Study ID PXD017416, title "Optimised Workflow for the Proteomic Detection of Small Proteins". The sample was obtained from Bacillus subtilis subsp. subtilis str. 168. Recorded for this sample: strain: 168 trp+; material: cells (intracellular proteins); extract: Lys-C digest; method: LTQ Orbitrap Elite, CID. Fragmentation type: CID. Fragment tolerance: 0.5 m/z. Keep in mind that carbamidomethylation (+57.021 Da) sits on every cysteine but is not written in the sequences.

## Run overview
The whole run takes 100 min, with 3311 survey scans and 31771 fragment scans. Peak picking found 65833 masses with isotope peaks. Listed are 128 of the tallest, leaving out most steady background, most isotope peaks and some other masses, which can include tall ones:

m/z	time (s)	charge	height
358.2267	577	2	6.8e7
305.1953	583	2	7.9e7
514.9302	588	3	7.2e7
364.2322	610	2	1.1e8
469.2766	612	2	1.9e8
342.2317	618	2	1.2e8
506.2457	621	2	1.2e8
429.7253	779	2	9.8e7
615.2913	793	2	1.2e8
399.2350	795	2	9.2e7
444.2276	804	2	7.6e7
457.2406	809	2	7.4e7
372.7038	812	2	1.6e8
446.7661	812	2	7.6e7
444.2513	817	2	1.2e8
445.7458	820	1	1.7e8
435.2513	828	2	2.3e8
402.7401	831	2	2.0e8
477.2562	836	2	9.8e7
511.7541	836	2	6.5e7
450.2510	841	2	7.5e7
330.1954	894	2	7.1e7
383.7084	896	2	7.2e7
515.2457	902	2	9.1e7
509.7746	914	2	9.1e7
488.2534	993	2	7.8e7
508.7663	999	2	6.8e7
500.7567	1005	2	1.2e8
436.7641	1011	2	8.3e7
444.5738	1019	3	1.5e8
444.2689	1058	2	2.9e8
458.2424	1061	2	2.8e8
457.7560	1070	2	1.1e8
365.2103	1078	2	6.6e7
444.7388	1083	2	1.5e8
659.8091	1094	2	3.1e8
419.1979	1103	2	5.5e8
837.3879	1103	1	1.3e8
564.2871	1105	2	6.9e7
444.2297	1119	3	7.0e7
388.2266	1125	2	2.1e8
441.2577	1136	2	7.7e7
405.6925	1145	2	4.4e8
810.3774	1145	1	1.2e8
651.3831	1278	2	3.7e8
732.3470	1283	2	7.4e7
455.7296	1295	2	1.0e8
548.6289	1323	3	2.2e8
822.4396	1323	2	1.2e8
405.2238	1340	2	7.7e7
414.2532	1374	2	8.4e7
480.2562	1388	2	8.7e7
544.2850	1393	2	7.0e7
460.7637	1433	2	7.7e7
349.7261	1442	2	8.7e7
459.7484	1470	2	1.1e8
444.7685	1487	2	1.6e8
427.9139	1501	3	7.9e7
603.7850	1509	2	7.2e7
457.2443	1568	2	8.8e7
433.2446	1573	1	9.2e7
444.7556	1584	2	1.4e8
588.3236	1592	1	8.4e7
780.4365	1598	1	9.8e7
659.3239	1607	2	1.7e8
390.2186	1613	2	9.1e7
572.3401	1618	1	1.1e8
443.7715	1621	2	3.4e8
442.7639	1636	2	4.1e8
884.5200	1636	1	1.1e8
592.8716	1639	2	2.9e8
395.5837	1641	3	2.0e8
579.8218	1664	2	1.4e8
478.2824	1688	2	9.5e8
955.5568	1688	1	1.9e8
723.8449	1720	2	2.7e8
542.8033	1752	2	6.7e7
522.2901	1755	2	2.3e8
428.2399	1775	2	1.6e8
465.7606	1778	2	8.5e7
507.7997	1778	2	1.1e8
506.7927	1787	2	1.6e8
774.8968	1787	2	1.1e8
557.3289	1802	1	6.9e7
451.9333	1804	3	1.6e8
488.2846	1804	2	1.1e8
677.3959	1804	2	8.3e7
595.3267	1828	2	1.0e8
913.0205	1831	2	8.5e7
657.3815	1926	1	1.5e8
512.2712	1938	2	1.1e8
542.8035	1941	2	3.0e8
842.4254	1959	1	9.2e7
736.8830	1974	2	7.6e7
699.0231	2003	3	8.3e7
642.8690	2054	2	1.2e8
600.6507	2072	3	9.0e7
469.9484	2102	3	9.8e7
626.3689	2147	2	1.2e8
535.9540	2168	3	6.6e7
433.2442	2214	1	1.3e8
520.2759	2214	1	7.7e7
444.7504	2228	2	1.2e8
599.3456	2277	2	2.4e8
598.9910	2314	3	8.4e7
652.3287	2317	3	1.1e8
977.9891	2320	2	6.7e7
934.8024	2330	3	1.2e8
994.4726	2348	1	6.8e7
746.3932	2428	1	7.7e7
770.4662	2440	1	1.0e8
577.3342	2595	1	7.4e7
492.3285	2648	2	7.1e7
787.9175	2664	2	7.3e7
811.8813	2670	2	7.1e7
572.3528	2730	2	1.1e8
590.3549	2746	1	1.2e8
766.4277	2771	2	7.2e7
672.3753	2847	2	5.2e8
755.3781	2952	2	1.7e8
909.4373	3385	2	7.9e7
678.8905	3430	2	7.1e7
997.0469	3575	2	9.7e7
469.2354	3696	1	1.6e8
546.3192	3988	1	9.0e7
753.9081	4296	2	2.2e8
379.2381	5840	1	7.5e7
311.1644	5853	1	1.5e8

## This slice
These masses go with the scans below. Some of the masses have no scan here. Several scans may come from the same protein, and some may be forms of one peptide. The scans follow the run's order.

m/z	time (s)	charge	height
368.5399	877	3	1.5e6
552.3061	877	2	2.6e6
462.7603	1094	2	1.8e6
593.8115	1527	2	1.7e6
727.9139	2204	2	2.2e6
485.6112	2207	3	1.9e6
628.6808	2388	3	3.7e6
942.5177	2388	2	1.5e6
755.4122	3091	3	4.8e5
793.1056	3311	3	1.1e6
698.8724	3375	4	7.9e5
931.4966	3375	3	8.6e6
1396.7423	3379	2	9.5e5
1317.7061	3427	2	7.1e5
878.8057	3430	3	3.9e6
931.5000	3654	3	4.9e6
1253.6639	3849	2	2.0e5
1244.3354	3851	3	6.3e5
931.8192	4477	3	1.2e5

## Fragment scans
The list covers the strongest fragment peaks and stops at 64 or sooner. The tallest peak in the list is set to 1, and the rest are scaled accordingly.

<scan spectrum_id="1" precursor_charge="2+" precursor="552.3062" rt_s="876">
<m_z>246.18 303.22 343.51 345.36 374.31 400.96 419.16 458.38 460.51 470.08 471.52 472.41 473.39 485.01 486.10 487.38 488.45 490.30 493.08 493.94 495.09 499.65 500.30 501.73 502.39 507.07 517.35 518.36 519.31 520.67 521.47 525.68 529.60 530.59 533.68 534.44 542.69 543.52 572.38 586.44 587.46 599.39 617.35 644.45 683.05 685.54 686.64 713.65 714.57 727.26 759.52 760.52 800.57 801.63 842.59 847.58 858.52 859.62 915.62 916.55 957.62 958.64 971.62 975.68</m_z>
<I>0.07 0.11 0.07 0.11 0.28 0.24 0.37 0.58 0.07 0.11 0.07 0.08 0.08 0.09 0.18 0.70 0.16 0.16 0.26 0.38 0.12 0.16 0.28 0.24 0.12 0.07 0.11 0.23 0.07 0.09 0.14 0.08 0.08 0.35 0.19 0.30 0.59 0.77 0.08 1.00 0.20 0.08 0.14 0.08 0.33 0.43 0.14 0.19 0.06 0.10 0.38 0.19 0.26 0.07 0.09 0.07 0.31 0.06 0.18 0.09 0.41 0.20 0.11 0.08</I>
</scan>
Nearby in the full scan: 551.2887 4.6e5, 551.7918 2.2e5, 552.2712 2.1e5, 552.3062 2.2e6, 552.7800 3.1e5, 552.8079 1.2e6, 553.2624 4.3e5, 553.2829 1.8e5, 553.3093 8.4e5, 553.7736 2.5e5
Rank 1: TSDDVVLARK 0.99
Source protein: Thiazole synthase (thiG, O31618)
Marked peaks: y2 303.22; y3 374.31; y4 487.38; y5 586.44; y6 685.54; y6++ 343.51; y7 800.57; y7++ 400.96; y8 915.62; y8++ 458.38; b4 419.16; b5 518.36; b6 617.35; b9 957.62; b5-H2O 500.30; b6-H2O 599.39; a5 490.30; precursor-H2O++ 543.52; y4 13C 488.45; b5 13C 519.31; y5 13C 587.46; y6 13C 686.64; y7 13C 801.63; y8 13C 916.55; b9 13C 958.64

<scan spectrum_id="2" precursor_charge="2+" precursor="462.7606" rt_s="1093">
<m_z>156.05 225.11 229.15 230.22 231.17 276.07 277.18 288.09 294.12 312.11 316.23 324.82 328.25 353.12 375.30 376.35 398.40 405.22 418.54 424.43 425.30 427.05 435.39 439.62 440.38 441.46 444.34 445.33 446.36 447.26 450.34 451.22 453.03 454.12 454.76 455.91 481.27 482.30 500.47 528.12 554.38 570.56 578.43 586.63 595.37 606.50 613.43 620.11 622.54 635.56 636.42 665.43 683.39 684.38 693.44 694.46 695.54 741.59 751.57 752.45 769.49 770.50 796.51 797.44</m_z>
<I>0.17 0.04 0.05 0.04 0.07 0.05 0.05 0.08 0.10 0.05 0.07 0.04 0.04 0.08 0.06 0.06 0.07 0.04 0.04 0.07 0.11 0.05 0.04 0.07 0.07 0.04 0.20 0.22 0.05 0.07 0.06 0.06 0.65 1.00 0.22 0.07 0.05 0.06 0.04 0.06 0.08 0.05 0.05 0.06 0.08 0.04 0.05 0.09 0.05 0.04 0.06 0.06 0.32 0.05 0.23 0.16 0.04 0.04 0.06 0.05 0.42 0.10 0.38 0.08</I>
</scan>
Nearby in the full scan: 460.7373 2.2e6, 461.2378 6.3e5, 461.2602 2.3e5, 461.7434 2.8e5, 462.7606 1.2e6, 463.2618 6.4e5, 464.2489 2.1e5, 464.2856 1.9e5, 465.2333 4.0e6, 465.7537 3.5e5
Rank 1: KLEELGVH 0.99
Source protein: Thiazole synthase (thiG, O31618)
Marked peaks: y1 156.05; y3 312.11; y4 425.30; y5 554.38; y6 683.39; y7 796.51; b5 613.43; b7 769.49; y3-H2O 294.12; y6-H2O 665.43; b2-NH3 225.11; b4-H2O 482.30; b5-H2O 595.37; b7-H2O 751.57; precursor-H2O++ 454.12; y6 13C 684.38; b7 13C 770.50; y7 13C 797.44

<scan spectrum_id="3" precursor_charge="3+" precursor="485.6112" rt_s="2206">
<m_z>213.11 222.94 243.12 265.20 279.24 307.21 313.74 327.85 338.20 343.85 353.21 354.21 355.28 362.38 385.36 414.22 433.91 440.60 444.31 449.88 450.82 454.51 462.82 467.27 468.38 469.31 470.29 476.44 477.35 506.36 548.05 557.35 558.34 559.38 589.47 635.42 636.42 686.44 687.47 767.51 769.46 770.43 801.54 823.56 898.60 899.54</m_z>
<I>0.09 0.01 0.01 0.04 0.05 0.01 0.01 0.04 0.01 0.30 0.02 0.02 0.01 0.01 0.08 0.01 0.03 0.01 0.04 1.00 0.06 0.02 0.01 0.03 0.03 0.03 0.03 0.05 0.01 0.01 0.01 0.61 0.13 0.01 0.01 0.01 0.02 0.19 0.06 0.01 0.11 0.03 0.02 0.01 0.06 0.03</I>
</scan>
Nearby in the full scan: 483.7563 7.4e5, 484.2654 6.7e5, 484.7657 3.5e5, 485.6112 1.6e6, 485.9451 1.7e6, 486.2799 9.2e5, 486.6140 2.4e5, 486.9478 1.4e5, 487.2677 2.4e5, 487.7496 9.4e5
Rank 1: SRSLLPDPVETLK 0.99
Source protein: Thiazole synthase (thiG, O31618)
Marked peaks: y6 686.44; y6++ 343.85; y7 801.54; y8 898.60; y8++ 449.88; b4 444.31; b5 557.35; b5++ 279.24; b6++ 327.85; b7 769.46; b7++ 385.36; b8++ 433.91; b6-H2O 636.42; b5 13C 558.34; y6 13C 687.47; b7 13C 770.43; y8 13C 899.54

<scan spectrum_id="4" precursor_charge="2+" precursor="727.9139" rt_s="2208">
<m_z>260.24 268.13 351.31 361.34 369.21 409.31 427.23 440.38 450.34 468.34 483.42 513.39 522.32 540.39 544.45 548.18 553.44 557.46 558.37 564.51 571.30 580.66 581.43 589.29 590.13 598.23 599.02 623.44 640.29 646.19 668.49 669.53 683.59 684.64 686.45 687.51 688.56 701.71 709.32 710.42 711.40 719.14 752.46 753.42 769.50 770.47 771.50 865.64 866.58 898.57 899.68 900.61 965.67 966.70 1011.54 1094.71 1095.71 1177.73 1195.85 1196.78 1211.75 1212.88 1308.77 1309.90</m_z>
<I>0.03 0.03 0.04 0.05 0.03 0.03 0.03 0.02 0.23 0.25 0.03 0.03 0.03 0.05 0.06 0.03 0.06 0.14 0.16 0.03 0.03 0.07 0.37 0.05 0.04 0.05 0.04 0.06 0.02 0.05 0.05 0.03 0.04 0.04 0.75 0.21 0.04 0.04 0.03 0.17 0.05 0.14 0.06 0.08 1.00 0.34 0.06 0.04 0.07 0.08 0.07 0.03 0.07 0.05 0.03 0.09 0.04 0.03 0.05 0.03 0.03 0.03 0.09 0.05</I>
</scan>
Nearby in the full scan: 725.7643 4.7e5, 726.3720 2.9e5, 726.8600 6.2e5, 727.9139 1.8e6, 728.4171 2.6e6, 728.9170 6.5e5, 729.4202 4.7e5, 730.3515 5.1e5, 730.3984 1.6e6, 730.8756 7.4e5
The same neutral mass as scan 3, at another charge and at about the same time. The peaks in common include scan 3's b5, b7, y6 and y8.
Rank 1: SRSLLPDPVETLK 0.99
Source protein: Thiazole synthase (thiG, O31618)
Marked peaks: y2 260.24; y3 361.34; y6 686.45; y8 898.57; y11 1211.75; b5 557.46; b7 769.50; b8 866.58; b9 965.67; b10 1094.71; b11 1195.85; b12 1308.77; y6-H2O 668.49; b5-NH3 540.39; b7-NH3 752.46; b11-H2O 1177.73; precursor-H2O++ 719.14; y6 13C 687.51; b7 13C 770.47; b9 13C 966.70; b10 13C 1095.71; b11 13C 1196.78; b12 13C 1309.90

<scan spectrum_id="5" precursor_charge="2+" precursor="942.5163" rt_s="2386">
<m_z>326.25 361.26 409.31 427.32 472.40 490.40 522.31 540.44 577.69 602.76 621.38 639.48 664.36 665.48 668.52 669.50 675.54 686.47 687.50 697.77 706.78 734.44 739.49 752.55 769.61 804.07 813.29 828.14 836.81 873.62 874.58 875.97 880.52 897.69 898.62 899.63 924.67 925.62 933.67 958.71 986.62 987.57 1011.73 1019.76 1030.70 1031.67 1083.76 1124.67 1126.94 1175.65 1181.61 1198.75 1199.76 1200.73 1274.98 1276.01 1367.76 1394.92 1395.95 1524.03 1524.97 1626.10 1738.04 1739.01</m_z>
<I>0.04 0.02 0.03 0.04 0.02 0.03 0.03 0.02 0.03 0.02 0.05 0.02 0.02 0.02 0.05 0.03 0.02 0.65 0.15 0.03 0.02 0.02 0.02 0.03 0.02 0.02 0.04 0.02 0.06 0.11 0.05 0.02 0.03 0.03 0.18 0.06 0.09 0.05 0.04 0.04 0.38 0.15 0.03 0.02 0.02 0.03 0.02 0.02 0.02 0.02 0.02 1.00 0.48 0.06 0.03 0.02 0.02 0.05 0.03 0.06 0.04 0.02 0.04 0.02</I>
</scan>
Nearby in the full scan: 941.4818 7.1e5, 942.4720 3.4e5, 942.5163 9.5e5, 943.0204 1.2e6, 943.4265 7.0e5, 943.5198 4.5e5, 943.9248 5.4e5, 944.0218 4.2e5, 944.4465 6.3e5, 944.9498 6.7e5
Compared with scan 4, this peptide measures about 429.20 Da heavier. The peaks in common include scan 4's y3, y6 and y8. Shifted by that mass: scan 4's b5 to 986.62 (b9 here), b7 to 1198.75 (b11 here), b9 to 1394.92 (b13 here), b10 to 1524.03 (b14 here), b12 to 1738.04 (b16 here).
Rank 1: VIGCSRSLLPDPVETLK 0.99
Source protein: Thiazole synthase (thiG, O31618)
Marked peaks: y3 361.26; y4 490.40; y6 686.47; y8 898.62; y9 1011.73; y10 1124.67; y12 1367.76; b8 873.62; b9 986.62; b10 1083.76; b11 1198.75; b13 1394.92; b14 1524.03; b16 1738.04; y4-H2O 472.40; y6-H2O 668.52; y8-H2O 880.52; b11-NH3 1181.61; a9 958.71; precursor-H2O++ 933.67; y6 13C 687.50; b8 13C 874.58; y8 13C 899.63; b9 13C 987.57; b11 13C 1199.76; b13 13C 1395.95; b14 13C 1524.97; b16 13C 1739.01

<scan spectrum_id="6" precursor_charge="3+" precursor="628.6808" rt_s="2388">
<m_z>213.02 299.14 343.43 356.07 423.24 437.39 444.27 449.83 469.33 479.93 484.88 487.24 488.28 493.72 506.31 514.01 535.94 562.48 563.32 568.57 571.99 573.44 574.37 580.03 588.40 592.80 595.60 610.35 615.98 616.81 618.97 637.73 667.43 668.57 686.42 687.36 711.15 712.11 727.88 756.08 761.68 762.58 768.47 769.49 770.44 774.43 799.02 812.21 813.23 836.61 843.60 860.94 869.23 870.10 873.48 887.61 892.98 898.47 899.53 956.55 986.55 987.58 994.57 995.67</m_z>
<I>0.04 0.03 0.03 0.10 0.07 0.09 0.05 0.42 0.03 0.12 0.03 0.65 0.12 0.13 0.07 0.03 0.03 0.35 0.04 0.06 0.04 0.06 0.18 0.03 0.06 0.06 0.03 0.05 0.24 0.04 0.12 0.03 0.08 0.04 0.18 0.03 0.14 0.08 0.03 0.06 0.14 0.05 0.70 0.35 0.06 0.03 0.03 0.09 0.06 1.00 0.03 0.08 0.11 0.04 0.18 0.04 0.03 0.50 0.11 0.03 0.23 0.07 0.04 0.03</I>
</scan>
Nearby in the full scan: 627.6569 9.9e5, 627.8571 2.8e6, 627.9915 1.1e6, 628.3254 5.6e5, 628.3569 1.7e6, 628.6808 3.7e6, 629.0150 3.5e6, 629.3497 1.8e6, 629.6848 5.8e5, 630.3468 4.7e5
Same neutral mass as scan 5, in a different charge state and at about the same time. Shared peaks include that scan's b8, b9, y6 and y8.
Rank 1: VIGCSRSLLPDPVETLK 0.99
Source protein: Thiazole synthase (thiG, O31618)
Marked peaks: y6 686.42; y8 898.47; y8++ 449.83; y9++ 506.31; y13++ 727.88; y15++ 836.61; y16++ 892.98; b8 873.48; b8++ 437.39; b9 986.55; b9++ 493.72; b16++ 869.23; b16-NH3++ or b16-H2O++ 860.94; y6 13C 687.36; y8 13C 899.53; b9 13C 987.58

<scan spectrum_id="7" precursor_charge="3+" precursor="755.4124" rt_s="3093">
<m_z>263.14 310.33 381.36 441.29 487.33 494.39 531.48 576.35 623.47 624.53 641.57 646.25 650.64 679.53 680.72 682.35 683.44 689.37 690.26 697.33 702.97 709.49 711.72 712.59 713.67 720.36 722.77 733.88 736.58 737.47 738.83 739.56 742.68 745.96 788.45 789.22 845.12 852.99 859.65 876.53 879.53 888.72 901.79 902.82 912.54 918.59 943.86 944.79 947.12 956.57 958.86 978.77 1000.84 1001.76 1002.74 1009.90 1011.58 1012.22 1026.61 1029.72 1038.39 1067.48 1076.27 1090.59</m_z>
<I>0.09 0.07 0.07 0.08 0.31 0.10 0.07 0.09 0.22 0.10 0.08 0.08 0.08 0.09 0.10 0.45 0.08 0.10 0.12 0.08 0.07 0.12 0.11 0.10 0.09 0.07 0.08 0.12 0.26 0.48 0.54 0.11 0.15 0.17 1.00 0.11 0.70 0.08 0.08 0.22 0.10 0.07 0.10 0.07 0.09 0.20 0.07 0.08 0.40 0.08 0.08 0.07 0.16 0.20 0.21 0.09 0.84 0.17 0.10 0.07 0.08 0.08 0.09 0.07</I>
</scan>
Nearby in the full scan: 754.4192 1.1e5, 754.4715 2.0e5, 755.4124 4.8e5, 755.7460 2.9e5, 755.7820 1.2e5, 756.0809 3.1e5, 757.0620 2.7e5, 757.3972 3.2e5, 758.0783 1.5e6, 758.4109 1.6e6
Rank 1: LEEGFIVLPYTSDDVVLARK 0.99
Source protein: Thiazole synthase (thiG, O31618)
Marked peaks: y4 487.33; y12++ 682.35; y13++ 738.83; y15++ 845.12; y16++ 918.59; y17++ 947.12; y18++ 1011.58; y19++ 1076.27; b5 576.35; b6 689.37; b7 or y14++ 788.45; y9 or y18-H2O++ 1002.74

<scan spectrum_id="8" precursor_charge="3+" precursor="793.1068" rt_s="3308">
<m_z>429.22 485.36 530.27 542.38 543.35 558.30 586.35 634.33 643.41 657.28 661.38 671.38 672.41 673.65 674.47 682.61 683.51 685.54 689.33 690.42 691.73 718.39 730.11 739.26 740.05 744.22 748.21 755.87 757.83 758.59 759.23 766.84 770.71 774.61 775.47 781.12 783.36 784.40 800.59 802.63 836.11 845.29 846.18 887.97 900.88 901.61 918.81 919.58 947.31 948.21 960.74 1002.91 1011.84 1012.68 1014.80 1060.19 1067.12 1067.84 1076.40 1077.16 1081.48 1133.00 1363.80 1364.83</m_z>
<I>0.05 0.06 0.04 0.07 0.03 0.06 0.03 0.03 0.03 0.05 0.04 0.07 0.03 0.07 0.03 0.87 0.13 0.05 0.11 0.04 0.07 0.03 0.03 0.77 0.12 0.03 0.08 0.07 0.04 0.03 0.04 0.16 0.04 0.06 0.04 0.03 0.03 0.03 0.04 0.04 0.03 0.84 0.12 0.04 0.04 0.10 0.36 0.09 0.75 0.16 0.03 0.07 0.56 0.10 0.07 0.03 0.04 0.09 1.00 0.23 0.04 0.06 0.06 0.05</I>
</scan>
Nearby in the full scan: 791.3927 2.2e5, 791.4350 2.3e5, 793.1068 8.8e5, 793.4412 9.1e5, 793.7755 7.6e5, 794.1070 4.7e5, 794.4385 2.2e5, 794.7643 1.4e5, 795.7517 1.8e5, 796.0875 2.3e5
Relative to scan 7, the neutral mass is about 113.08 Da heavier. Shared peaks include that scan's y12++, y13++, y15++, y16++, y17++, y18++ and y19++. Shifted by that mass: that scan's b5 to 689.33 (b6 here), b6 to 802.63 (b7 here).
Rank 1: LLEEGFIVLPYTSDDVVLARK 0.99
Source protein: Thiazole synthase (thiG, O31618)
Marked peaks: y5 586.35; y6 685.54; y7 800.59; y12 1363.80; y12++ 682.61; y13++ 739.26; y15++ 845.29; y16++ 918.81; y17++ 947.31; y18++ 1011.84; y19++ 1076.40; y20++ 1133.00; b4 485.36; b5 542.38; b6 689.33; b7 802.63; b8 901.61; b9 1014.80; b5 13C 543.35; b6 13C 690.42; y12 13C 1364.83

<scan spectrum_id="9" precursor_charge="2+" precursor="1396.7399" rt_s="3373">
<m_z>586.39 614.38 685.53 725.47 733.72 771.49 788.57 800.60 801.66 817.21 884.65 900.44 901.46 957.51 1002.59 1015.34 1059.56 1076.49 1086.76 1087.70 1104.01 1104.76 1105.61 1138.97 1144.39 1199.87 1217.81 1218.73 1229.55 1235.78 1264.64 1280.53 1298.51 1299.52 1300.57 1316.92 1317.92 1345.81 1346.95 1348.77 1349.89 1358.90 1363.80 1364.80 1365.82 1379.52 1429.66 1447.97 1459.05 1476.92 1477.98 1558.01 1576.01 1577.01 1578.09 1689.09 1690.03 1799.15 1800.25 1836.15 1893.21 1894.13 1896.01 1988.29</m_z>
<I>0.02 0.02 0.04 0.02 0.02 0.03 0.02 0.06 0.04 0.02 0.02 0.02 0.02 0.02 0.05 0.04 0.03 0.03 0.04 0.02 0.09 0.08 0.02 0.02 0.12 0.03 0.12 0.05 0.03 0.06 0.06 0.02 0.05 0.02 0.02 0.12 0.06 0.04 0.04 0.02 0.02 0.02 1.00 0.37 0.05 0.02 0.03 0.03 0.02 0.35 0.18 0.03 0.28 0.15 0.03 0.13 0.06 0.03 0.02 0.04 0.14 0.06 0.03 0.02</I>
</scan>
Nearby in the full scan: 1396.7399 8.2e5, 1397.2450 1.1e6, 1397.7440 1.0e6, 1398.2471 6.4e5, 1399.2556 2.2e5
Compared with scan 8, the neutral mass is about 415.17 Da heavier. The peaks in common include that scan's y6, y7 and y12. Moved by the same mass: that scan's b4 to 900.44 (b8 here), b5 to 957.51 (b9 here), b7 to 1217.81 (b11 here), b8 to 1316.92 (b12 here).
Rank 1: ASEQLLEEGFIVLPYTSDDVVLARK 0.99
Source protein: Thiazole synthase (thiG, O31618)
Marked peaks: y6 685.53; y7 800.60; y9 1002.59; y12 1363.80; y13 1476.92; y14 1576.01; y14++ 788.57; y15 1689.09; y16 1836.15; y17 1893.21; b7 771.49; b8 900.44; b9 957.51; b11 1217.81; b12 1316.92; b15 1690.03; y12-H2O 1345.81; y13-H2O 1459.05; y14-H2O 1558.01; y7 13C 801.66; b11 13C 1218.73; y12 13C 1364.80; y13 13C 1477.98; y14 13C 1577.01; y17 13C 1894.13

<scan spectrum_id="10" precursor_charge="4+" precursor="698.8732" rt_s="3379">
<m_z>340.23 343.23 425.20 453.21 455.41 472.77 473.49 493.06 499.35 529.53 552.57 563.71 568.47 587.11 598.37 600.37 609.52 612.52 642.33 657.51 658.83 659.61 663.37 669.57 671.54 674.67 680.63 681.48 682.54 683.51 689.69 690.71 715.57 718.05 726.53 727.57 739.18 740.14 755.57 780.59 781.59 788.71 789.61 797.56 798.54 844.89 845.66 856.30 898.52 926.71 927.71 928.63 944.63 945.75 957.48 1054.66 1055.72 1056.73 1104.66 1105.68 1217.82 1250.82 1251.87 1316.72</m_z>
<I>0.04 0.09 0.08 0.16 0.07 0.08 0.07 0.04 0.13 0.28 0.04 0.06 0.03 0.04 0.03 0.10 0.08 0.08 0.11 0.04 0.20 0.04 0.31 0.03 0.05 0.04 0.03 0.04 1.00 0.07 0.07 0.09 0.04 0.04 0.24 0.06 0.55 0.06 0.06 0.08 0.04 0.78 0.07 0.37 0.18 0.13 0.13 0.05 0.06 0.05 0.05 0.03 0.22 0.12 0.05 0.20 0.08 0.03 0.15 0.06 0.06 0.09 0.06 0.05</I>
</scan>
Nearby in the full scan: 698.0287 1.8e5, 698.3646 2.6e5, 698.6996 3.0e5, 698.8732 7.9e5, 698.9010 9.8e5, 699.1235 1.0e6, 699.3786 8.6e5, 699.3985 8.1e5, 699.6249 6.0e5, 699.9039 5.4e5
The same neutral mass as scan 9, at another charge and at about the same time. The peaks in common include that scan's b9, b11, b12 and y14++.
Rank 1: ASEQLLEEGFIVLPYTSDDVVLARK 0.90
Source protein: Thiazole synthase (thiG, O31618)
Marked peaks: y6++ 343.23; y12++ 682.54; y13++ 739.18; y14++ 788.71; y15++ 844.89; b5 529.53; b6 642.33; b9 957.48; b10 1104.66; b11 1217.82; b11++ 609.52; b12 1316.72; b12++ 658.83; b13++ 715.57; b19++ 1054.66; y5-H2O 568.47; b10 13C 1105.68

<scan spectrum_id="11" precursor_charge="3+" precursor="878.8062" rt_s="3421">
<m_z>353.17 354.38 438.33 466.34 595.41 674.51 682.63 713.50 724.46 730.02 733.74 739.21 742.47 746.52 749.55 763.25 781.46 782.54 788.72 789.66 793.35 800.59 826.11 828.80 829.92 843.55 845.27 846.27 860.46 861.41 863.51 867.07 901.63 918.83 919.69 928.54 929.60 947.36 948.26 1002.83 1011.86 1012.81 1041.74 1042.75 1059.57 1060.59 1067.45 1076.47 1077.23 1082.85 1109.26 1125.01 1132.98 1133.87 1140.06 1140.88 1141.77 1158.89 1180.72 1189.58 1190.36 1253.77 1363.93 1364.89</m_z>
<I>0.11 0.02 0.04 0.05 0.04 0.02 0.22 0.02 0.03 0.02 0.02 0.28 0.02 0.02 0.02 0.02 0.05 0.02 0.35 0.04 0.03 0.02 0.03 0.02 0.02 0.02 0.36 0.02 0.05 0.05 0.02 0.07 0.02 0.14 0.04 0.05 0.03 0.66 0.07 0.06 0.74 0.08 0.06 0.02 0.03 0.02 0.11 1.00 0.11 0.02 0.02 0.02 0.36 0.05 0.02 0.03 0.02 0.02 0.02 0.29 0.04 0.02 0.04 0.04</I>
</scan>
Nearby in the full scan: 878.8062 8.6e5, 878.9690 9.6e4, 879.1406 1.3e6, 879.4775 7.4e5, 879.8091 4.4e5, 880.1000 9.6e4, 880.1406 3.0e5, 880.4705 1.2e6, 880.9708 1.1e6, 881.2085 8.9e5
Against scan 10, this peptide measures about 158.07 Da lighter. Recurring here: scan 10's y12++, y13++, y14++ and y15++. Moved by the same mass: scan 10's b11 to 1059.57 (b9 here).
Rank 1: EQLLEEGFIVLPYTSDDVVLARK 0.99
Source protein: Thiazole synthase (thiG, O31618)
Marked peaks: y7 800.59; y12++ 682.63; y13++ 739.21; y14++ 788.72; y15++ 845.27; y16++ 918.83; y17++ 947.36; y18++ 1011.86; y19++ 1076.47; y20++ 1132.98; y21++ 1189.58; b9 1059.57; b15++ 860.46; b3-H2O 353.17; b4-H2O 466.34; b7-H2O 781.46; y19-H2O++ or y19-NH3++ 1067.45; b9 13C 1060.59

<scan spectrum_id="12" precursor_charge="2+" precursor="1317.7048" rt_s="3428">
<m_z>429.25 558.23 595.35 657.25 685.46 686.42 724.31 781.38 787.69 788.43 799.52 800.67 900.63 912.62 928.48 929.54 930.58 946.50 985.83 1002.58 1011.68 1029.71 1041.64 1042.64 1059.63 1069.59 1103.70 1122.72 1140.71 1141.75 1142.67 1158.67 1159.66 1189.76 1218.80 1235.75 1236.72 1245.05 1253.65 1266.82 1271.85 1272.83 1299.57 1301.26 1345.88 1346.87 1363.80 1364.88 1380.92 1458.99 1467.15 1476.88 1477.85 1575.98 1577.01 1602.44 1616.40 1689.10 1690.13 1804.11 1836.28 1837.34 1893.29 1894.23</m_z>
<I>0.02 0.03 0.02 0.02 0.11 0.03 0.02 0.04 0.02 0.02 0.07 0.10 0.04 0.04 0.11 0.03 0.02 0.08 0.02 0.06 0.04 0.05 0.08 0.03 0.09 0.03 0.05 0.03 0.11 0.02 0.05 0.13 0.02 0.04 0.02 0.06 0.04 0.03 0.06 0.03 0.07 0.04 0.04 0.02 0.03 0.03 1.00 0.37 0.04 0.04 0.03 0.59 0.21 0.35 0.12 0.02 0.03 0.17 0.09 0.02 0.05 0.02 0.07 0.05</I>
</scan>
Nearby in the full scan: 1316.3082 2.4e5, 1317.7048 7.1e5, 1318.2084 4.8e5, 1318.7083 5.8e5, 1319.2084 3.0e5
The same neutral mass as scan 11, in a different charge state and at about the same time. Recurring here: that scan's b9, y7, y14++ and y18++.
Rank 1: EQLLEEGFIVLPYTSDDVVLARK 0.99
Source protein: Thiazole synthase (thiG, O31618)
Marked peaks: y6 685.46; y7 800.67; y9 1002.58; y10 1103.70; y11 1266.82; y12 1363.80; y13 1476.88; y14 1575.98; y14++ 788.43; y15 1689.10; y18++ 1011.68; b7 799.52; b8 946.50; b9 1059.63; b10 1158.67; b11 1271.85; y12-H2O 1345.88; y12-NH3 1346.87; y13-H2O 1458.99; b5-H2O 595.35; b6-H2O 724.31; b7-H2O 781.38; b8-H2O 928.48; b9-H2O 1041.64; b10-H2O 1140.71; y6 13C 686.42; b10 13C 1159.66; b11 13C 1272.83; y12 13C 1364.88; y13 13C 1477.85; y14 13C 1577.01; y15 13C 1690.13

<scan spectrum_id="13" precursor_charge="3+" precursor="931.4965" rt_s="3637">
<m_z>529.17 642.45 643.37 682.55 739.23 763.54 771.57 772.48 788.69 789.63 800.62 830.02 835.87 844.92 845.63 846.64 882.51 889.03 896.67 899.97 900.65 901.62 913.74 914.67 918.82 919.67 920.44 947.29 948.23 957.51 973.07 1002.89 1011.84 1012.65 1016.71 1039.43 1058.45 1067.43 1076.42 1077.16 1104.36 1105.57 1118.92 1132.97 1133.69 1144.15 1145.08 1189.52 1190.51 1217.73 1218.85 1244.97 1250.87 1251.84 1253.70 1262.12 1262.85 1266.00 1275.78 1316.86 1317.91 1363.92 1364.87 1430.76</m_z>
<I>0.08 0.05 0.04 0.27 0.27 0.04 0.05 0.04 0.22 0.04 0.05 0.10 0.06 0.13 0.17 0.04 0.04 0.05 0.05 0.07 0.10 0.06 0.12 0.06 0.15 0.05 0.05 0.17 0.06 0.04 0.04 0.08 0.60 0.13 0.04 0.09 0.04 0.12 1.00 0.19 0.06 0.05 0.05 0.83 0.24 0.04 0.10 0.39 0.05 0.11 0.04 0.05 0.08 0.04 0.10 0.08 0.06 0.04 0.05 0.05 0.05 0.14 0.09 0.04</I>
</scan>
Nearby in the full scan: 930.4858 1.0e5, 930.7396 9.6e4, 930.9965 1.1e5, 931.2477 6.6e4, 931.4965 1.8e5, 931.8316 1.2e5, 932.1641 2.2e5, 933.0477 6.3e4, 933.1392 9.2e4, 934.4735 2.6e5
Same neutral mass as scan 9, at another charge, but 4 min later. Recurring here: that scan's b7, b8, b9, b11, b12, y7, y12 and y14++.
Rank 1: ASEQLLEEGFIVLPYTSDDVVLARK 0.99
Source protein: Thiazole synthase (thiG, O31618)
Marked peaks: y7 800.62; y12 1363.92; y12++ 682.55; y13++ 739.23; y14++ 788.69; y16++ 918.82; y17++ 947.29; y18++ 1011.84; y19++ 1076.42; y20++ 1132.97; y21++ 1189.52; y23++ 1317.91; b6 642.45; b7 771.57; b8 900.65; b9 957.51; b11 1217.73; b12 1316.86; b20++ 1104.36; y19-H2O++ 1067.43; b8-H2O 882.51; b8 13C 901.62; b11 13C 1218.85; y12 13C 1364.87

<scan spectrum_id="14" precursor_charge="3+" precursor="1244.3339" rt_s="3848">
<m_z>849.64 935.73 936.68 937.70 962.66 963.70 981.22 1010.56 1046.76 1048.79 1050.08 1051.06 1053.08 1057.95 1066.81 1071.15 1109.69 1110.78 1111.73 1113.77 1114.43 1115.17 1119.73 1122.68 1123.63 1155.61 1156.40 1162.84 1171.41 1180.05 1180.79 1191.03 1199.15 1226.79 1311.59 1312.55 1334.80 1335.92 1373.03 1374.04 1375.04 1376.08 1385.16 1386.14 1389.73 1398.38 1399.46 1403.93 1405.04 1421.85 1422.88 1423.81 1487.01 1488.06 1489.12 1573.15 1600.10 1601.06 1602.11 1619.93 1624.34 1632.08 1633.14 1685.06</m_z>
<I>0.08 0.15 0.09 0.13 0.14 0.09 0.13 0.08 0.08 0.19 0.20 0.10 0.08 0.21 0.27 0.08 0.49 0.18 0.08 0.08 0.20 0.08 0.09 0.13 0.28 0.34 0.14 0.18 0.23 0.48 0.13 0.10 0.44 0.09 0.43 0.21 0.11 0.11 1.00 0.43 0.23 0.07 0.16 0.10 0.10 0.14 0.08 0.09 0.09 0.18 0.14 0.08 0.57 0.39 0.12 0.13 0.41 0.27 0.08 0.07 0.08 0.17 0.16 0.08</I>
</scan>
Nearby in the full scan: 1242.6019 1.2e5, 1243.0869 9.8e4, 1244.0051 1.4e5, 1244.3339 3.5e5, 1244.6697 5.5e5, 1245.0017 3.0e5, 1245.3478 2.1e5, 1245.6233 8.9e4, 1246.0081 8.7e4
Rank 1: LEELGVHAIM[+15.9949]PGASPIGSGQGILNPLNLSFIIEQAK isolated at M+1 0.35; alternatively LEELGVHAIM[+15.9949]PGASPIGSGQ[+0.9840]GILNPLNLSFIIEQAK 0.25; alternatively LEELGVHAIM[+15.9949]PGASPIGSGQGILN[+0.9840]PLNLSFIIEQAK 0.20; alternatively other 0.20
Source protein: Thiazole synthase (thiG, O31618), if the peptide is right
Marked peaks (best match): y8 935.73; y9 1048.79; y10 1162.84; y12 1373.03; y13 1487.01; y14 1600.10; y22++ 1155.61; y23++ 1199.15; y26++ 1311.59; y27++ 1385.16; b8 849.64; b9 962.66; b10 1109.69; b13 1334.80; b14 1421.85; b16 1632.08; b20++ 981.22; b23++ 1122.68; b24++ 1180.05; b28++ 1398.38; b14-H2O 1403.93; b23-H2O++ 1113.77; y8 13C 936.68; b9 13C 963.70; b10 13C 1110.78; b13 13C 1335.92; y12 13C 1374.04; b14-H2O 13C 1405.04; b14 13C 1422.88; y13 13C 1488.06; y14 13C 1601.06; b16 13C 1633.14

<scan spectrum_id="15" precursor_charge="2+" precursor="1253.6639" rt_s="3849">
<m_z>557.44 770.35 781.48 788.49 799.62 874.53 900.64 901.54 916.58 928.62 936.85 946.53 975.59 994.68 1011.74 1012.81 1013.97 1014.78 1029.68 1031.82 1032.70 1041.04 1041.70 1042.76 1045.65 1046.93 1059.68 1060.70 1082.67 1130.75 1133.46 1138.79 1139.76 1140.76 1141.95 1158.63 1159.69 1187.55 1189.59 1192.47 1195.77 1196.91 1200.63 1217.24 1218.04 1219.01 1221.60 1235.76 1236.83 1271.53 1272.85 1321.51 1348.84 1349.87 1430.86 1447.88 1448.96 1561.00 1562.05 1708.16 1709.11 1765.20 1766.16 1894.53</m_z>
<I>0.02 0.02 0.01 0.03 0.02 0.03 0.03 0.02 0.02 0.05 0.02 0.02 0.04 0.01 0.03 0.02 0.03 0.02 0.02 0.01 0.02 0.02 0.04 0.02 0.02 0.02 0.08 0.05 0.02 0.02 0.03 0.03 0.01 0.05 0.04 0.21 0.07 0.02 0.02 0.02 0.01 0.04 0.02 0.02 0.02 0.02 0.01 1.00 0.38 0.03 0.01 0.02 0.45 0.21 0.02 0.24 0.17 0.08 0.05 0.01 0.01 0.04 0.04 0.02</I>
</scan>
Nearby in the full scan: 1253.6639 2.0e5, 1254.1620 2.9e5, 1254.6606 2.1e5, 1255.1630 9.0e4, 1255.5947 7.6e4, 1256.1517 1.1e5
Relative to scan 12, the neutral mass is about 128.08 Da lighter. Shared peaks include scan 12's b7, b8, b9 and b10. Moved by the same mass: that scan's y9 to 874.53 (y8 here), y10 to 975.59 (y9 here), y11 to 1138.79 (y10 here), y12 to 1235.76 (y11 here), y13 to 1348.84 (y12 here).
Rank 1: EQLLEEGFIVLPYTSDDVVLAR 0.99
Source protein: Thiazole synthase (thiG, O31618)
Marked peaks: y8 874.53; y9 975.59; y10 1138.79; y11 1235.76; y12 1348.84; y13 1447.88; y14 1561.00; y16 1765.20; b7 799.62; b8 946.53; b9 1059.68; b10 1158.63; b7-H2O 781.48; b8-H2O 928.62; b9-H2O 1041.70; b10-H2O 1140.76; a10 1130.75; b9 13C 1060.70; y10 13C 1139.76; b10-H2O 13C 1141.95; b10 13C 1159.69; y11 13C 1236.83; y12 13C 1349.87; y13 13C 1448.96; y14 13C 1562.05; y16 13C 1766.16

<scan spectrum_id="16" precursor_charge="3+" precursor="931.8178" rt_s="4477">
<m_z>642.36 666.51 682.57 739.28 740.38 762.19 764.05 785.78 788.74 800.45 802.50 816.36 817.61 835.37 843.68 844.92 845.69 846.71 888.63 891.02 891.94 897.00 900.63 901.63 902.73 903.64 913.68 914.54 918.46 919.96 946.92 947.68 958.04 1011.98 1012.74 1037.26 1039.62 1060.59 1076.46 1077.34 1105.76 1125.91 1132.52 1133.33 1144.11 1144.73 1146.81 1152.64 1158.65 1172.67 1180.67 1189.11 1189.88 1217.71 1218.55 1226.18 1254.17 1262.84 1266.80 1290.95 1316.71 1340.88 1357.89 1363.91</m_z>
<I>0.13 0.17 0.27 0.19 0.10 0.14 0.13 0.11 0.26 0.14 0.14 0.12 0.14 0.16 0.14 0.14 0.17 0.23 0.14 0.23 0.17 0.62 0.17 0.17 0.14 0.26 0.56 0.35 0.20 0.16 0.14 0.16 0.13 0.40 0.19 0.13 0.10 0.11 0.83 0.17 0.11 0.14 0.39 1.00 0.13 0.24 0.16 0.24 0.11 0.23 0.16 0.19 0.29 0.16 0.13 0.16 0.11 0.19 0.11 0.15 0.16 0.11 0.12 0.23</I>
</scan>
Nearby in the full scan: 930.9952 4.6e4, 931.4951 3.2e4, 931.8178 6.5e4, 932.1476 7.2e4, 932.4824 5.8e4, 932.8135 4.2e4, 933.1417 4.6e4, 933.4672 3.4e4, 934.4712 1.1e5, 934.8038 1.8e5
Rank 1: ASEQLLEEGFIVLPYTSDDVVLARK isolated at M+1 0.50; alternatively ASEQ[+0.9840]LLEEGFIVLPYTSDDVVLARK 0.20; alternatively other 0.30
Either deamidation, or the instrument picked a heavier isotope.
Source protein: Thiazole synthase (thiG, O31618), if the peptide is right
Marked peaks (best match): y7 800.45; y11 1266.80; y12++ 682.57; y14++ 788.74; y16++ 918.46; y18++ 1011.98; y19++ 1076.46; y20++ 1132.52; y21++ 1189.11; b6 642.36; b11 1217.71; b12 1316.71; b14++ 764.05; b11 13C 1218.55

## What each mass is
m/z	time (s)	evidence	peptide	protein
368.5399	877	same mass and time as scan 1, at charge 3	TSDDVVLARK	thiG
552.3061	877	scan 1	TSDDVVLARK	thiG
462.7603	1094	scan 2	KLEELGVH	thiG
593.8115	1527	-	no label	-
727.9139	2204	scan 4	SRSLLPDPVETLK	thiG
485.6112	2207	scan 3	SRSLLPDPVETLK	thiG
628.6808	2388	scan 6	VIGCSRSLLPDPVETLK	thiG
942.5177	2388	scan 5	VIGCSRSLLPDPVETLK	thiG
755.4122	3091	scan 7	LEEGFIVLPYTSDDVVLARK	thiG
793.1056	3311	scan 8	LLEEGFIVLPYTSDDVVLARK	thiG
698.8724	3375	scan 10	ASEQLLEEGFIVLPYTSDDVVLARK	thiG
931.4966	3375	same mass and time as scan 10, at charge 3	ASEQLLEEGFIVLPYTSDDVVLARK	thiG
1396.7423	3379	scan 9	ASEQLLEEGFIVLPYTSDDVVLARK	thiG
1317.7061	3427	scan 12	EQLLEEGFIVLPYTSDDVVLARK	thiG
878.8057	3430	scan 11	EQLLEEGFIVLPYTSDDVVLARK	thiG
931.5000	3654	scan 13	ASEQLLEEGFIVLPYTSDDVVLARK	thiG
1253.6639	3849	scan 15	EQLLEEGFIVLPYTSDDVVLAR	thiG
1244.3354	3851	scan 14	LEELGVHAIM[+15.9949]PGASPIGSGQGILNPLNLSFIIEQAK isolated at M+1 (only a guess)	thiG, if the peptide is right
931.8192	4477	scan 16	ASEQLLEEGFIVLPYTSDDVVLARK isolated at M+1 (uncertain)	thiG, if the peptide is right

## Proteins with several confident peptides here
- Scans 1, 2, 3, 4, 5, 6, 7, 8, 9, 10, 11, 12, 13 and 15: 9 peptides of Thiazole synthase (thiG, O31618). These scans cover residues 101-149 of its 256 residues. Scans 14 and 16 may belong here too.